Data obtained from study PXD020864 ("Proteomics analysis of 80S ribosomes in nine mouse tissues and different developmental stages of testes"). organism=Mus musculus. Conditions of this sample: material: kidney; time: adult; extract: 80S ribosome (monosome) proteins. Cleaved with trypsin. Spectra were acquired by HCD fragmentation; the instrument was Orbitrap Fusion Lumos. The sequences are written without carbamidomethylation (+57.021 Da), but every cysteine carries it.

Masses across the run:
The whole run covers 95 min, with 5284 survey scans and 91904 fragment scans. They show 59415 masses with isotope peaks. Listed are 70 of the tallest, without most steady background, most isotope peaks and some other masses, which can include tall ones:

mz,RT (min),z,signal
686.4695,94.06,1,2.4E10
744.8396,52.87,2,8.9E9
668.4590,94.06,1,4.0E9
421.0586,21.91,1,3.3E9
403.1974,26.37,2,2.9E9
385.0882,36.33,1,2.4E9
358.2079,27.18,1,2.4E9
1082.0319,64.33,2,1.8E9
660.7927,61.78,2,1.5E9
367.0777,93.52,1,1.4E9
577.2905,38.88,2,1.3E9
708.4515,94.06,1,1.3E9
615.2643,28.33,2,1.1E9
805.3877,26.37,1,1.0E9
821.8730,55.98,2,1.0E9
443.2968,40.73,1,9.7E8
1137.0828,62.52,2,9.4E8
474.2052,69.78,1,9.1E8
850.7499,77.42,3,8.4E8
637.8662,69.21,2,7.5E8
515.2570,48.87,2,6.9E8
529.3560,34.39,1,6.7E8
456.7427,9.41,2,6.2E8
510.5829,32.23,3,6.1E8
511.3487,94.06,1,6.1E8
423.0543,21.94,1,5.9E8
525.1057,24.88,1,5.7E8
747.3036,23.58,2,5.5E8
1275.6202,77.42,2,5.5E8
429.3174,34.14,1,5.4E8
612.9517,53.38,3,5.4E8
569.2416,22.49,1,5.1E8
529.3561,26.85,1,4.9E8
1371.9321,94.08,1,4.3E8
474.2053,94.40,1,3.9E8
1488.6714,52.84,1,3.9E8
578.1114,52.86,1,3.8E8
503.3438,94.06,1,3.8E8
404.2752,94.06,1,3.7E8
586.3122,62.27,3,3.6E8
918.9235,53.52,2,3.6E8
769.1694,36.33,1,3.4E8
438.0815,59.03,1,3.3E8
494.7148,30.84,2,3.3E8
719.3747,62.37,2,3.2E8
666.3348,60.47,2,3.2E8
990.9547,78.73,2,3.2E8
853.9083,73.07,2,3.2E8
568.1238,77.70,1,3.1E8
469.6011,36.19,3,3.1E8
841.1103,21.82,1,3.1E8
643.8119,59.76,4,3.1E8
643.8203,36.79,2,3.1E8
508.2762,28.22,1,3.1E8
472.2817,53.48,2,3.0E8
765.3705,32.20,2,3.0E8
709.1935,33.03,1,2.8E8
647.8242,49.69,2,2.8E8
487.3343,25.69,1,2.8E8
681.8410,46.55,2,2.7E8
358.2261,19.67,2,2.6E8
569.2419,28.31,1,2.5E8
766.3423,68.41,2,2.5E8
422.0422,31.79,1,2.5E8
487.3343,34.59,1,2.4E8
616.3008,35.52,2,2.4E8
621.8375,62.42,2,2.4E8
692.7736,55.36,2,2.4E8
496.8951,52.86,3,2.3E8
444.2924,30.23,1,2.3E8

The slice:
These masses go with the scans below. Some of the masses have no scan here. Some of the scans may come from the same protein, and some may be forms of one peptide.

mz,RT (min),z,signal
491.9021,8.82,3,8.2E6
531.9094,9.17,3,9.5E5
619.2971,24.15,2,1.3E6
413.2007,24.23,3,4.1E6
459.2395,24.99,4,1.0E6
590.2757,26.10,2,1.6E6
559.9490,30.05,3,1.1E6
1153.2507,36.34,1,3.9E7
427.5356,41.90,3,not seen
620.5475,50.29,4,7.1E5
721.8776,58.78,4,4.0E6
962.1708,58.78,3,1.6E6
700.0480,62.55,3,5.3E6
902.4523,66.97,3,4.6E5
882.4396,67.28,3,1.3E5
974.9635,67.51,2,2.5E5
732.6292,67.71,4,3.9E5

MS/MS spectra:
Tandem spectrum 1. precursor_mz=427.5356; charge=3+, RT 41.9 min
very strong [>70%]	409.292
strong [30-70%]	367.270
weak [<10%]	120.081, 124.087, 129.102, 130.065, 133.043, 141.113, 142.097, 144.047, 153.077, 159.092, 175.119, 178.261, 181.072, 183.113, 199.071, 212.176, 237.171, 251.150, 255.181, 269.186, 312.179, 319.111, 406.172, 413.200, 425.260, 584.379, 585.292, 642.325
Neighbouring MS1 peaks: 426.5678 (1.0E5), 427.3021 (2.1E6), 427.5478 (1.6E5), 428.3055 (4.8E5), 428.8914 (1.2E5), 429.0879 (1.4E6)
Peak assignments:
| m/z | ion |
|---|---|
| 133.043 | C(cam) immonium |
| 153.077 | a1 |
| 159.092 | W immonium |
| 175.119 | y1 |
| 181.072 | b1 |
| 312.179 | y2 |
| 425.260 | y3 |
| 585.292 | y4 |
Hits:
#1 (carb)-HLESWCIHR, long shot
From: NADH dehydrogenase [ubiquinone] 1 beta subcomplex subunit 9 (Ndufb9, Q9CQJ8), if the peptide is right

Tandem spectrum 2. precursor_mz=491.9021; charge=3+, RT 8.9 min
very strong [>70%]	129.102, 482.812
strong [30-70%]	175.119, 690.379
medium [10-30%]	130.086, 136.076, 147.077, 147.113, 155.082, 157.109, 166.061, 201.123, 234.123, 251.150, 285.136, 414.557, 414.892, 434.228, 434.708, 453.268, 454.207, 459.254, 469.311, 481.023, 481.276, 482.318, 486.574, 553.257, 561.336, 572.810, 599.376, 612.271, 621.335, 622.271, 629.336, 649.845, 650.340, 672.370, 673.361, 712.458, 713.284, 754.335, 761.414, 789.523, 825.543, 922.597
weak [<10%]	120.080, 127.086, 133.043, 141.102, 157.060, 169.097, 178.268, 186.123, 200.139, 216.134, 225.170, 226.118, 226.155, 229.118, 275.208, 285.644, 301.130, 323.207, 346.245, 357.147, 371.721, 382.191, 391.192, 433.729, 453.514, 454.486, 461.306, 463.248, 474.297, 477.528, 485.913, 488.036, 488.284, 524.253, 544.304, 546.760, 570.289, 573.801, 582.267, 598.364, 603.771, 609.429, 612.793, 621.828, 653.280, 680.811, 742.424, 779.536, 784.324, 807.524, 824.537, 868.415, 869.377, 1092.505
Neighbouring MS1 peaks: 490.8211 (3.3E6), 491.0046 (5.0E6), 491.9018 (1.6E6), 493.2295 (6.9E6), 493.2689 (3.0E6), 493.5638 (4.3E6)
Peak assignments:
| m/z | ion |
|---|---|
| 129.102 | y1-H2O |
| 130.086 | y1-NH3 |
| 133.043 | C(cam) immonium |
| 147.113 | y1 |
| 251.150 | b2 |
| 275.208 | y2 |
| 346.245 | y3 |
| 357.147 | b6^2 |
| 382.191 | b3 |
| 454.207 | y12^3 |
| 544.304 | y5-NH3 |
| 546.760 | y10^2 |
| 553.257 | b5 |
| 561.336 | y5 |
| 603.771 | y11-NH3^2 |
| 672.370 | y6-H2O |
| 680.811 | y12^2 |
| 690.379 | y6 |
| 713.284 | b6 |
| 761.414 | y7 |
| 784.324 | b7 |
| 1092.505 | y10 |
Hits:
#1 IHMGNCAENTAKK, near certain
From: Acetyl-CoA acetyltransferase, mitochondrial (Acat1, Q8QZT1)

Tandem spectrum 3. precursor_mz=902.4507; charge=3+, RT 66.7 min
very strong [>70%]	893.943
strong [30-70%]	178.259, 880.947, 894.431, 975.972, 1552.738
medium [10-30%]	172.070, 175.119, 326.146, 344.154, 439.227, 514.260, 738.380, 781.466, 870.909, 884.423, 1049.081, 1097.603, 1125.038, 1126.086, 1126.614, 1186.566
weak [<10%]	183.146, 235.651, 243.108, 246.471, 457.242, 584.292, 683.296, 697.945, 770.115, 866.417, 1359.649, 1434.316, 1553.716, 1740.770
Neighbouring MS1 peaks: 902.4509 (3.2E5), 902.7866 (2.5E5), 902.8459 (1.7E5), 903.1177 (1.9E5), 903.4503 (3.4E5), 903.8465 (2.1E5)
Peak assignments:
| m/z | ion |
|---|---|
| 172.070 | b1 |
| 243.108 | b2 |
| 326.146 | b3-H2O |
| 344.154 | b3 |
| 439.227 | b4-H2O |
| 457.242 | b4 |
| 514.260 | b5 |
| 738.380 | b8-NH3 |
| 870.909 | y16^2 |
| 975.972 | y18^2 |
| 1125.038 | y22^2 |
| 1552.738 | y14 |
Hits:
#1 (carb)-QATLGAGLPISTPCTTVNKVCASGMK, toss-up
From: Acetyl-CoA acetyltransferase, mitochondrial (Acat1, Q8QZT1), if the peptide is right

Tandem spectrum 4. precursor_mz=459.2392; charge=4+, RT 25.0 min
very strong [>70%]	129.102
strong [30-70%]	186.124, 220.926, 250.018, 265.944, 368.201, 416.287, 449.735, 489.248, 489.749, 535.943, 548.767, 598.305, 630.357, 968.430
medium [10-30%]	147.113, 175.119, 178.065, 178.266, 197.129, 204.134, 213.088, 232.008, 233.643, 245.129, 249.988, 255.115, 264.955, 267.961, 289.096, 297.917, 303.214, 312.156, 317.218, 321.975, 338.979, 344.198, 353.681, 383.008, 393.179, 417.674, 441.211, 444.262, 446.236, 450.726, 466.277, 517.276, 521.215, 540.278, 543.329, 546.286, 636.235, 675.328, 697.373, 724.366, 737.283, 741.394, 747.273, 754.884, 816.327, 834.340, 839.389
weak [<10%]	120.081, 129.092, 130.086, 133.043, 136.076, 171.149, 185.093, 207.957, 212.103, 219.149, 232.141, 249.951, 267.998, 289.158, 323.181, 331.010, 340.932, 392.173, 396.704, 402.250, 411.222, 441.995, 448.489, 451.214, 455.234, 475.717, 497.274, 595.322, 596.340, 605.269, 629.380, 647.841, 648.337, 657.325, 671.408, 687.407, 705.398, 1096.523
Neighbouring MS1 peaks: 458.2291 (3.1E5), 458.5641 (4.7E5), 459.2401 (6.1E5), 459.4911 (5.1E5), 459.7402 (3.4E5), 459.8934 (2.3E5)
Peak assignments:
| m/z | ion |
|---|---|
| 136.076 | Y immonium |
| 175.119 | y1 |
| 212.103 | b2-NH3 |
| 233.643 | y3^2 |
| 289.158 | y4-H2O^2 |
| 303.214 | y2 |
| 312.156 | internal-PDV |
| 353.681 | y5-H2O^2 |
| 411.222 | internal-PDVV |
| 441.211 | b4 |
| 466.277 | y3 |
| 475.717 | y7-H2O^2 |
| 535.943 | y13^3 |
| 540.278 | b5 |
| 548.767 | y8^2 |
| 595.322 | y4 |
| 598.305 | y9^2 |
| 647.841 | y10^2 |
| 648.337 | y10^2 iso1 |
| 697.373 | y11^2 |
| 724.366 | y5 |
| 754.884 | y12^2 |
| 839.389 | y6 |
| 968.430 | y7 |
| 1096.523 | y8 |
Hits:
#1 (carb)-GKPDVVVKEDEEYKR, toss-up
#2 GK(carb)PDVVVKEDEEYKR, long shot
From: Acetyl-CoA acetyltransferase, mitochondrial (Acat1, Q8QZT1), if the peptide is right

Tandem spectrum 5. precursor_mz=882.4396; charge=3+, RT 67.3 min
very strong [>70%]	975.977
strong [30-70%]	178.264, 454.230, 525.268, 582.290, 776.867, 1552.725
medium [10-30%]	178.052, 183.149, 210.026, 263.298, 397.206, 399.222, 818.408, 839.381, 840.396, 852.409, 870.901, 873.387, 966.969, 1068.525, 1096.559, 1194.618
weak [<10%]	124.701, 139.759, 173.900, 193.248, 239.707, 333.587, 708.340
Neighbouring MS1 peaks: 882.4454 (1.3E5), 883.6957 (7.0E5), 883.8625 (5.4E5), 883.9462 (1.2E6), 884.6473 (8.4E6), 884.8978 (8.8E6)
Peak assignments:
| m/z | ion |
|---|---|
| 397.206 | b4 |
| 399.222 | internal-PIST |
| 454.230 | b5 |
| 525.268 | b6 |
| 582.290 | b7 |
| 776.867 | y14^2 |
| 870.901 | y16^2 |
| 966.969 | y18-H2O^2 |
| 975.977 | y18^2 |
| 1068.525 | b21-NH3^2 |
| 1096.559 | y21^2 |
| 1552.725 | y14 |
Hits:
#1 (pyro)-QATLGAGLPISTPCTTVNKVCASGMK, very likely
From: Acetyl-CoA acetyltransferase, mitochondrial (Acat1, Q8QZT1)

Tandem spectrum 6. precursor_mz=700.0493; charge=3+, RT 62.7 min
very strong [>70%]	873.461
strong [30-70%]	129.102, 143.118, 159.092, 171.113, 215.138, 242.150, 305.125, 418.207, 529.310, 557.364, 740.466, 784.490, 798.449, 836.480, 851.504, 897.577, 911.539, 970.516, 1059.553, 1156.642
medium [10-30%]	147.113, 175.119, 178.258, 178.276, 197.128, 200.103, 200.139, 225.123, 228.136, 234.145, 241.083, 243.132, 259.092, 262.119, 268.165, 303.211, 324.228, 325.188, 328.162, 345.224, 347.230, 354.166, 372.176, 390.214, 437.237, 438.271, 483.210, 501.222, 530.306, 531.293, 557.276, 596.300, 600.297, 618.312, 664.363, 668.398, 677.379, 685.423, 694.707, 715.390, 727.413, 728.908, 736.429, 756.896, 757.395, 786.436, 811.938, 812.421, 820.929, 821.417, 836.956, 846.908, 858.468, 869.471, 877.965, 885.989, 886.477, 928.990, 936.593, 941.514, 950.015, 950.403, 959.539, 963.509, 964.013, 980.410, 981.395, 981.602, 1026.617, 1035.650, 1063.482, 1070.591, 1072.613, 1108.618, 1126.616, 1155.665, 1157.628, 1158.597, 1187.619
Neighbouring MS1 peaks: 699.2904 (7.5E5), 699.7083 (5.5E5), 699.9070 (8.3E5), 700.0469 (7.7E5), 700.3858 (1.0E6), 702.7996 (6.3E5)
Peak assignments:
| m/z | ion |
|---|---|
| 159.092 | W immonium |
| 175.119 | y1 |
| 303.211 | y2 |
| 437.237 | y7^2 |
| 529.310 | y4 |
| 677.379 | y12-H2O^2 |
| 715.390 | y5 |
| 727.413 | b6 |
| 786.436 | y6 |
| 798.449 | b7 |
| 873.461 | y7 |
| 911.539 | b8 |
| 928.990 | y16^2 |
| 1059.553 | y9 |
| 1108.618 | b10-H2O |
| 1126.616 | b10 |
| 1187.619 | y10 |
Hits:
#1 KLAEWVAIQSVSAWPEKR, near certain
From: Cytosolic non-specific dipeptidase (Cndp2, Q9D1A2)
Probably co-isolated: AVATLQGEGLSVTGIVCHVGK/3 at m/z 699.37, with y1 147.113, b2 171.113, b3 242.150, y5 600.297, y8 869.471, y9 970.516

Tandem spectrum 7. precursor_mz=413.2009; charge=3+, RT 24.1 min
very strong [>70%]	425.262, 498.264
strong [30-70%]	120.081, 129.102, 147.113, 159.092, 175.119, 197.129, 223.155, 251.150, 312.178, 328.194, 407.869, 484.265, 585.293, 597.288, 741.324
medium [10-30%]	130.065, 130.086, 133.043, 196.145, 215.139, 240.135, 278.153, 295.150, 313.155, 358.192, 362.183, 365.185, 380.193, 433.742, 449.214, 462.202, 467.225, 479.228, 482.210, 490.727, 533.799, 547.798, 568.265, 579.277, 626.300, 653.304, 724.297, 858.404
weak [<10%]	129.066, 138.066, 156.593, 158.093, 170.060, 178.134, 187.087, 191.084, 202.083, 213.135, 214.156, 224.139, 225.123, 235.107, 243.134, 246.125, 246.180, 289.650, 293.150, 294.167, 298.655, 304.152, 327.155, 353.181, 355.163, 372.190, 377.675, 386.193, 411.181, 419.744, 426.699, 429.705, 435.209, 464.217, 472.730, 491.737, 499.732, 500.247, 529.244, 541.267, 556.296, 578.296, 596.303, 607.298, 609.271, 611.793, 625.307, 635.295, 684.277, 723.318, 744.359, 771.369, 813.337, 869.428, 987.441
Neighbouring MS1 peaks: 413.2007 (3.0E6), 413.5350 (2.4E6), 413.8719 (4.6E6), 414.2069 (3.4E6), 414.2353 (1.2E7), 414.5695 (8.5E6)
Peak assignments:
| m/z | ion |
|---|---|
| 133.043 | C(cam) immonium |
| 156.593 | y2^2 |
| 158.093 | y1-NH3 |
| 159.092 | W immonium |
| 175.119 | y1 |
| 213.135 | y3^2 |
| 223.155 | a2 |
| 251.150 | b2 |
| 293.150 | y4^2 |
| 294.167 | y2-H2O |
| 295.150 | y2-NH3 |
| 312.178 | y2 |
| 327.155 | b5^2 |
| 362.183 | b3-H2O |
| 377.675 | y5-NH3^2 |
| 380.193 | b3 |
| 386.193 | y5^2 |
| 411.181 | internal-CIH |
| 425.262 | y3 |
| 429.705 | y6^2 |
| 449.214 | b4-H2O |
| 467.225 | b4 |
| 568.265 | y4-NH3 |
| 585.293 | y4 |
| 625.307 | a5 |
| 635.295 | b5-H2O |
| 653.304 | b5 |
| 771.369 | y5 |
| 813.337 | b6 |
| 858.404 | y6 |
| 987.441 | y7 |
Hits:
#1 HLESWCIHR, near certain
From: NADH dehydrogenase [ubiquinone] 1 beta subcomplex subunit 9 (Ndufb9, Q9CQJ8)

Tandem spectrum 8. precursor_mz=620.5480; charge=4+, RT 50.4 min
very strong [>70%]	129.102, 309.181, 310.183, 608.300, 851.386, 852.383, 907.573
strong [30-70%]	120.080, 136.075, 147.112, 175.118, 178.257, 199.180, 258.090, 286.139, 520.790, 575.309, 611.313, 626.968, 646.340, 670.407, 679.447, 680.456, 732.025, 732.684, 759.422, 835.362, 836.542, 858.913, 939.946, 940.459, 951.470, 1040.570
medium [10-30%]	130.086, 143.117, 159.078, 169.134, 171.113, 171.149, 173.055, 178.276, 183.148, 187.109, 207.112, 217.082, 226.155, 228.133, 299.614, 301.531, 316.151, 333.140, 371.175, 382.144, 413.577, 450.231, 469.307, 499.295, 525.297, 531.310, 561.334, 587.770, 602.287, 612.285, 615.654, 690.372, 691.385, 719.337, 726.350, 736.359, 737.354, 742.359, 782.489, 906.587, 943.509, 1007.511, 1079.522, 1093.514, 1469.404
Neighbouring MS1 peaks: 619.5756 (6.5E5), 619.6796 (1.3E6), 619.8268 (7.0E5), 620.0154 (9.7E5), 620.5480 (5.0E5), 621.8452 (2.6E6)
Compared with scan 2, the neutral mass is about 1005.48 Da heavier. The peaks in common include scan 2's y1, y5 and y6.
Peak assignments:
| m/z | ion |
|---|---|
| 129.102 | y1-H2O |
| 130.086 | y1-NH3 |
| 136.075 | Y immonium |
| 147.112 | y1 |
| 173.055 | b2 |
| 286.139 | b3 |
| 561.334 | y5 |
| 612.285 | y11^2 |
| 626.968 | y16^3 |
| 690.372 | y6 |
| 732.025 | y19^3 |
| 737.354 | y13^2 |
| 939.946 | y16^2 |
Hits:
#1 DGLTDVYNKIHMGNCAENTAKK, very likely
From: Acetyl-CoA acetyltransferase, mitochondrial (Acat1, Q8QZT1)

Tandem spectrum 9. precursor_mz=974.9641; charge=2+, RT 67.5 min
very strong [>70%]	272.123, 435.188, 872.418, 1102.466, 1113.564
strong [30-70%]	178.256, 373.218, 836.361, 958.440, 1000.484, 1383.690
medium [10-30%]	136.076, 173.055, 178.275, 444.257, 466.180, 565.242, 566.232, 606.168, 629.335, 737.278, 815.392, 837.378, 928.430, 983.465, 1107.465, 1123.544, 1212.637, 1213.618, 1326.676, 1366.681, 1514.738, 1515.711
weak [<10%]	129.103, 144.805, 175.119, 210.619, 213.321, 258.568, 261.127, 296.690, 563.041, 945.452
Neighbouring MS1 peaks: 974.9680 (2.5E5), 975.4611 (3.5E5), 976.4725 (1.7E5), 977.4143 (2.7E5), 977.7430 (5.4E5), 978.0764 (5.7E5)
Peak assignments:
| m/z | ion |
|---|---|
| 136.076 | Y immonium |
| 173.055 | b1 |
| 175.119 | y1 |
| 272.123 | b2 |
| 373.218 | y3 |
| 435.188 | b3 |
| 444.257 | y4 |
| 566.232 | b4 |
| 629.335 | y6 |
| 815.392 | y8 |
| 836.361 | b7 |
| 872.418 | y9 |
| 983.465 | y10-NH3 |
| 1000.484 | y10 |
| 1113.564 | y11 |
| 1212.637 | y12 |
| 1326.676 | y13 |
| 1366.681 | y14-NH3 |
| 1383.690 | y14 |
| 1514.738 | y15 |
Hits:
#1 (carb)-EVYMGNVIQGGEGQAPTR, very likely
From: Acetyl-CoA acetyltransferase, mitochondrial (Acat1, Q8QZT1)

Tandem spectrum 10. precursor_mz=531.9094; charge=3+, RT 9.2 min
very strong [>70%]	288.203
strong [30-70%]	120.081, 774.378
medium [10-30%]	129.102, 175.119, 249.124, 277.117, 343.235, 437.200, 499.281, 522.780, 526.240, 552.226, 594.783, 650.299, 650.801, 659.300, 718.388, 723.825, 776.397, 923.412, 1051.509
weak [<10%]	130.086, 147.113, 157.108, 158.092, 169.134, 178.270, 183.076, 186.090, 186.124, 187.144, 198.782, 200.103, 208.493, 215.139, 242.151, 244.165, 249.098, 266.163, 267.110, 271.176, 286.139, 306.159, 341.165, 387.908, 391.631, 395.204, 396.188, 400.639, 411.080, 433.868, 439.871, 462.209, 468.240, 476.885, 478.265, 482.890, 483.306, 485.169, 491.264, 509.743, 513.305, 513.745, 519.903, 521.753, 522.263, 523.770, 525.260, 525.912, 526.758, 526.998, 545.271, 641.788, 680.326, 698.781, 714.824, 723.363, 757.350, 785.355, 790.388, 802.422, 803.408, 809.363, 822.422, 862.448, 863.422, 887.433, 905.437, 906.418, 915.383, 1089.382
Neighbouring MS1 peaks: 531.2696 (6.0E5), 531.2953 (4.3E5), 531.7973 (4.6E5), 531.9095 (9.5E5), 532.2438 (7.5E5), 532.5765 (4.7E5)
Peak assignments:
| m/z | ion |
|---|---|
| 120.081 | F immonium |
| 157.108 | y1-H2O |
| 158.092 | y1-NH3 |
| 175.119 | y1 |
| 249.124 | a2 |
| 277.117 | b2 |
| 306.159 | y2 |
| 395.204 | internal-EHK |
| 437.200 | y3 |
| 439.871 | y10^3 |
| 462.209 | y7^2 |
| 482.890 | y11^3 |
| 521.753 | b8^2 |
| 525.912 | precursor-H2O^3 |
| 526.240 | precursor-NH3^3 |
| 552.226 | y4 |
| 594.783 | y9^2 |
| 650.299 | y10-H2O^2 |
| 650.801 | y10-NH3^2 |
| 659.300 | y10^2 |
| 680.326 | y5 |
| 714.824 | y11-H2O^2 |
| 723.825 | y11^2 |
| 785.355 | b6 |
| 809.363 | y6 |
| 923.412 | y7 |
| 1051.509 | y8 |
Hits:
#1 FEEHKNEKDMMR, near certain
From: NADH dehydrogenase [ubiquinone] 1 beta subcomplex subunit 9 (Ndufb9, Q9CQJ8)

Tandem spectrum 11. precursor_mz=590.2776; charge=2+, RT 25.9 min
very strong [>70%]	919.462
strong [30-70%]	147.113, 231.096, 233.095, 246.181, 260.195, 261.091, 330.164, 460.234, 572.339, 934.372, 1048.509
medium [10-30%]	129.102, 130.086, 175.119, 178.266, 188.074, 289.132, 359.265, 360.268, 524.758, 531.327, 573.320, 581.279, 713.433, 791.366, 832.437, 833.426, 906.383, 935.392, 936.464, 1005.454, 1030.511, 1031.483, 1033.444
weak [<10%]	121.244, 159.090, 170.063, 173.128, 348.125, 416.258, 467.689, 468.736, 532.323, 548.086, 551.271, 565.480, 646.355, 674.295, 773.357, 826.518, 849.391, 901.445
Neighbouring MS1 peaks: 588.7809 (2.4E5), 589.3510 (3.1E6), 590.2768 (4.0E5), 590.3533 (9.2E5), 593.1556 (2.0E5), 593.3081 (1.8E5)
Peak assignments:
| m/z | ion |
|---|---|
| 129.102 | y1-H2O |
| 130.086 | y1-NH3 |
| 147.113 | y1 |
| 159.090 | W immonium |
| 233.095 | a2 |
| 246.181 | y2 |
| 261.091 | b2 |
| 348.125 | b3 |
| 460.234 | y7^2 |
| 467.689 | b7^2 |
| 524.758 | y8^2 |
| 531.327 | y4 |
| 581.279 | precursor-H2O^2 |
| 646.355 | y5 |
| 832.437 | y6 |
| 901.445 | y7-H2O |
| 906.383 | a7 |
| 919.462 | y7 |
| 934.372 | b7 |
| 1005.454 | a8 |
| 1030.511 | y8-H2O |
| 1031.483 | y8-NH3 |
| 1033.444 | b8 |
| 1048.509 | y8 |
Hits:
#1 MESWDREVK, near certain
From: NADH dehydrogenase [ubiquinone] 1 beta subcomplex subunit 9 (Ndufb9, Q9CQJ8)

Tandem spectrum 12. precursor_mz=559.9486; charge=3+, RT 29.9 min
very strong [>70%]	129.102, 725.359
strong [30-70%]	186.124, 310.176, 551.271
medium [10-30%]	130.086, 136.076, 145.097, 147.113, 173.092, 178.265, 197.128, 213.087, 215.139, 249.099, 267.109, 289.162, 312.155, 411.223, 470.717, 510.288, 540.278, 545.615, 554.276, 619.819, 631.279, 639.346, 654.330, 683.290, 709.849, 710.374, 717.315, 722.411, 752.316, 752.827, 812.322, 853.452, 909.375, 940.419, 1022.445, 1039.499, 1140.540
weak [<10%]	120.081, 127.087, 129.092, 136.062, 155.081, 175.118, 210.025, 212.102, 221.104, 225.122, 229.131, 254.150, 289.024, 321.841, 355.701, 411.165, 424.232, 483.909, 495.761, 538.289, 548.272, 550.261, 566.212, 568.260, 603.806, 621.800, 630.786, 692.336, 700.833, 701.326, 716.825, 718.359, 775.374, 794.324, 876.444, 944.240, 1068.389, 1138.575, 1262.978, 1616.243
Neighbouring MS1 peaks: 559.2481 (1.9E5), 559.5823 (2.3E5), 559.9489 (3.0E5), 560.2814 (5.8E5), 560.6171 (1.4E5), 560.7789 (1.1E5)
Peak assignments:
| m/z | ion |
|---|---|
| 129.102 | y1-H2O |
| 130.086 | y1-NH3 |
| 136.076 | Y immonium |
| 147.113 | y1 |
| 155.081 | b3-NH3^2 |
| 212.102 | b2-NH3 |
| 221.104 | b4^2 |
| 229.131 | b2 |
| 310.176 | y2 |
| 312.155 | internal-PDV |
| 411.223 | internal-PDVV |
| 470.717 | y7^2 |
| 483.909 | y12^3 |
| 540.278 | b5 |
| 554.276 | precursor-NH3^3 |
| 568.260 | y4 |
| 639.346 | b6 |
| 683.290 | y5 |
| 725.359 | y12^2 |
| 794.324 | y6-H2O |
| 812.322 | y6 |
| 940.419 | y7 |
| 1039.499 | y8 |
| 1138.575 | y9 |
Hits:
#1 (carb)-GKPDVVVKEDEEYK, toss-up
#2 GK(carb)PDVVVKEDEEYK, long shot
From: Acetyl-CoA acetyltransferase, mitochondrial (Acat1, Q8QZT1)

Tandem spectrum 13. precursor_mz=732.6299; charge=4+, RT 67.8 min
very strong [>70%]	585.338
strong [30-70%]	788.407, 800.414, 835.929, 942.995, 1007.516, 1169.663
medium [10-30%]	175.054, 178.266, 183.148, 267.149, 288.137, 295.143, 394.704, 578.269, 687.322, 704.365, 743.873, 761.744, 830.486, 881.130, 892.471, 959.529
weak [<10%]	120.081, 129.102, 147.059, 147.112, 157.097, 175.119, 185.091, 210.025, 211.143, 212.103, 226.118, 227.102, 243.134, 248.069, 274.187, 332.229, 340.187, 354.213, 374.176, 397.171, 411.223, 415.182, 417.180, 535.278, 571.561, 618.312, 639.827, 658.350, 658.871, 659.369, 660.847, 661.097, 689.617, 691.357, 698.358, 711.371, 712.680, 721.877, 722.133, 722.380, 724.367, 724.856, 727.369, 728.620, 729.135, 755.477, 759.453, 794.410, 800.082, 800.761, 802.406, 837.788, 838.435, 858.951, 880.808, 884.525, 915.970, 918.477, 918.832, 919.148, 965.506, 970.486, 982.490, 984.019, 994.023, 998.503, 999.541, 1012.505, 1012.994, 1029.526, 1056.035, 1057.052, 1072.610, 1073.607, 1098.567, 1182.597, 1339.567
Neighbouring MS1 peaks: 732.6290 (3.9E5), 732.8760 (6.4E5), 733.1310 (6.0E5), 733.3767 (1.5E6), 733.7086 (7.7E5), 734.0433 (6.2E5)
Peak assignments:
| m/z | ion |
|---|---|
| 147.059 | a1 |
| 175.054 | b1 |
| 175.119 | y1 |
| 288.137 | b2 |
| 354.213 | internal-PQK |
| 394.704 | y8^2 |
| 417.180 | b3 |
| 535.278 | y17^3 |
| 578.269 | y6 |
| 660.847 | y26^4 |
| 661.097 | y26^4 iso1 |
| 691.357 | y7 |
| 722.380 | b12-H2O^2 |
| 761.744 | y23^3 |
| 788.407 | y8 |
| 800.082 | y24^3 |
| 802.406 | y17^2 |
| 837.788 | y25^3 |
| 858.951 | y18^2 |
| 880.808 | y26^3 |
| 915.970 | y19^2 |
| 918.477 | b27^3 |
| 965.506 | y20^2 |
| 982.490 | y10 |
| 998.503 | b8 |
| 1182.597 | y12 |
Hits:
#1 (carb)-MLEIDPQKVNIHGGAVSLGHPIGMSGAR, very likely
From: Acetyl-CoA acetyltransferase, mitochondrial (Acat1, Q8QZT1)

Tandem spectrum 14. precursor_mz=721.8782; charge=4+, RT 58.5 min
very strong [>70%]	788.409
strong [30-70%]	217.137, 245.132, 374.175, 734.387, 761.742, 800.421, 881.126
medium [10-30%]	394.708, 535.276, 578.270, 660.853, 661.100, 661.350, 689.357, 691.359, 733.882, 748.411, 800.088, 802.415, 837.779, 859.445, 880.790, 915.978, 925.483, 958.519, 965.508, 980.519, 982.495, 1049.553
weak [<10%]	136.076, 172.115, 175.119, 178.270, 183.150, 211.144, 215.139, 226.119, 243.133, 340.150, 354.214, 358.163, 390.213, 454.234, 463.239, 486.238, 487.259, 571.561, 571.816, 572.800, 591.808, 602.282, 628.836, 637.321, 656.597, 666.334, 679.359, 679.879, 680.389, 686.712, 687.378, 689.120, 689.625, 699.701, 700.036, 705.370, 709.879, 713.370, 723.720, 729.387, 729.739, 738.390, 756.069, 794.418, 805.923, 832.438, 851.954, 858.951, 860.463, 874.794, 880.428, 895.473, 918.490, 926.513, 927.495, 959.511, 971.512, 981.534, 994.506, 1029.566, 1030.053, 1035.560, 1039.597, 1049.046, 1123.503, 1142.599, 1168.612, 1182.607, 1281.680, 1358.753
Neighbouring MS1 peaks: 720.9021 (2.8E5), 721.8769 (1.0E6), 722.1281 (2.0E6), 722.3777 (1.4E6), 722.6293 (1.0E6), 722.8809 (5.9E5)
Compared with scan 13, this peptide measures about 43.01 Da lighter. Shared peaks include scan 13's y12, y18^2, y19^2, y20^2, y23^3, y24^3, y25^3 and y26^3. Shifted by that mass: that scan's b2 to 245.132, b3 to 374.175.
Peak assignments:
| m/z | ion |
|---|---|
| 175.119 | y1 |
| 183.150 | internal-PI-CO |
| 211.144 | internal-PI |
| 215.139 | internal-LE-CO |
| 217.137 | a2 |
| 226.119 | internal-PQ |
| 243.133 | internal-LE |
| 245.132 | b2 |
| 340.150 | internal-EID-H2O |
| 354.214 | internal-PQK |
| 358.163 | internal-EID |
| 374.175 | b3 |
| 390.213 | y4 |
| 394.708 | y8^2 |
| 454.234 | y9-H2O^2 |
| 463.239 | y9^2 |
| 486.238 | internal-PIGMS |
| 487.259 | b4 |
| 535.276 | b15^3 |
| 578.270 | y6 |
| 591.808 | y12^2 |
| 602.282 | b5 |
| 686.712 | y21^3 |
| 689.120 | y27^4 |
| 691.359 | y7 |
| 699.701 | b20^3 |
| 700.036 | b20^3 iso1 |
| 705.370 | y15^2 |
| 709.879 | b12^2 |
| 729.387 | y22^3 |
| 733.882 | y16^2 |
| 734.387 | y16^2 iso1 |
| 738.390 | b13^2 |
| 761.742 | y23^3 |
| 788.409 | y8 |
| 800.088 | y24^3 |
| 800.421 | y24^3 iso1 |
| 802.415 | b15^2 |
| 832.438 | b24^3 |
| 837.779 | y25^3 |
| 851.954 | b16^2 |
| 858.951 | y18^2 |
| 880.790 | y26^3 |
| 881.126 | y26^3 iso1 |
| 895.473 | b17^2 |
| 915.978 | y19^2 |
| 918.490 | y27^3 |
| 925.483 | y9 |
| 965.508 | y20^2 |
| 971.512 | b19-H2O^2 |
| 980.519 | b19^2 |
| 982.495 | y10 |
| 1029.566 | y21^2 |
| 1049.046 | b20^2 |
| 1049.553 | b20^2 iso1 |
| 1168.612 | b10 |
| 1182.607 | y12 |
| 1281.680 | b11 |
Hits:
#1 MLEIDPQKVNIHGGAVSLGHPIGMSGAR, near certain
From: Acetyl-CoA acetyltransferase, mitochondrial (Acat1, Q8QZT1)

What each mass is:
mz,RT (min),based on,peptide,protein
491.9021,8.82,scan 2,IHMGNCAENTAKK,Acat1
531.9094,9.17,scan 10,FEEHKNEKDMMR,Ndufb9
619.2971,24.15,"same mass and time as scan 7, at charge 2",HLESWCIHR,Ndufb9
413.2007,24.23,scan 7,HLESWCIHR,Ndufb9
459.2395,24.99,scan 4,(carb)-GKPDVVVKEDEEYKR (uncertain),"Acat1, if the peptide is right"
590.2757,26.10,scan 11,MESWDREVK,Ndufb9
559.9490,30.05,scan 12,(carb)-GKPDVVVKEDEEYK (site uncertain),Acat1
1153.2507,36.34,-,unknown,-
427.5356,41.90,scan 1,(carb)-HLESWCIHR (only a guess),"Ndufb9, if the peptide is right"
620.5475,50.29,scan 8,DGLTDVYNKIHMGNCAENTAKK,Acat1
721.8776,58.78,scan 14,MLEIDPQKVNIHGGAVSLGHPIGMSGAR,Acat1
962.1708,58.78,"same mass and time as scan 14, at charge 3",MLEIDPQKVNIHGGAVSLGHPIGMSGAR,Acat1
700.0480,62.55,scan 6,KLAEWVAIQSVSAWPEKR,Cndp2
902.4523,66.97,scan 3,(carb)-QATLGAGLPISTPCTTVNKVCASGMK (only a guess),"Acat1, if the peptide is right"
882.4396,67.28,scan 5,(pyro)-QATLGAGLPISTPCTTVNKVCASGMK,Acat1
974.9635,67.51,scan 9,(carb)-EVYMGNVIQGGEGQAPTR,Acat1
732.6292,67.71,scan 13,(carb)-MLEIDPQKVNIHGGAVSLGHPIGMSGAR,Acat1

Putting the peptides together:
- Scans 2, 5, 8, 9, 12, 13 and 14: 6 peptides of Acetyl-CoA acetyltransferase, mitochondrial (Acat1, Q8QZT1). These scans cover residues 85-128, 179-200, 241-254 and 363-390 of its 424 residues. Scans 3 and 4 may belong here too.
- Scans 7, 10 and 11: 3 peptides of NADH dehydrogenase [ubiquinone] 1 beta subcomplex subunit 9 (Ndufb9, Q9CQJ8). These scans cover residues 26-34, 48-59 and 130-138 of its 179 residues. Scan 1 may belong here too.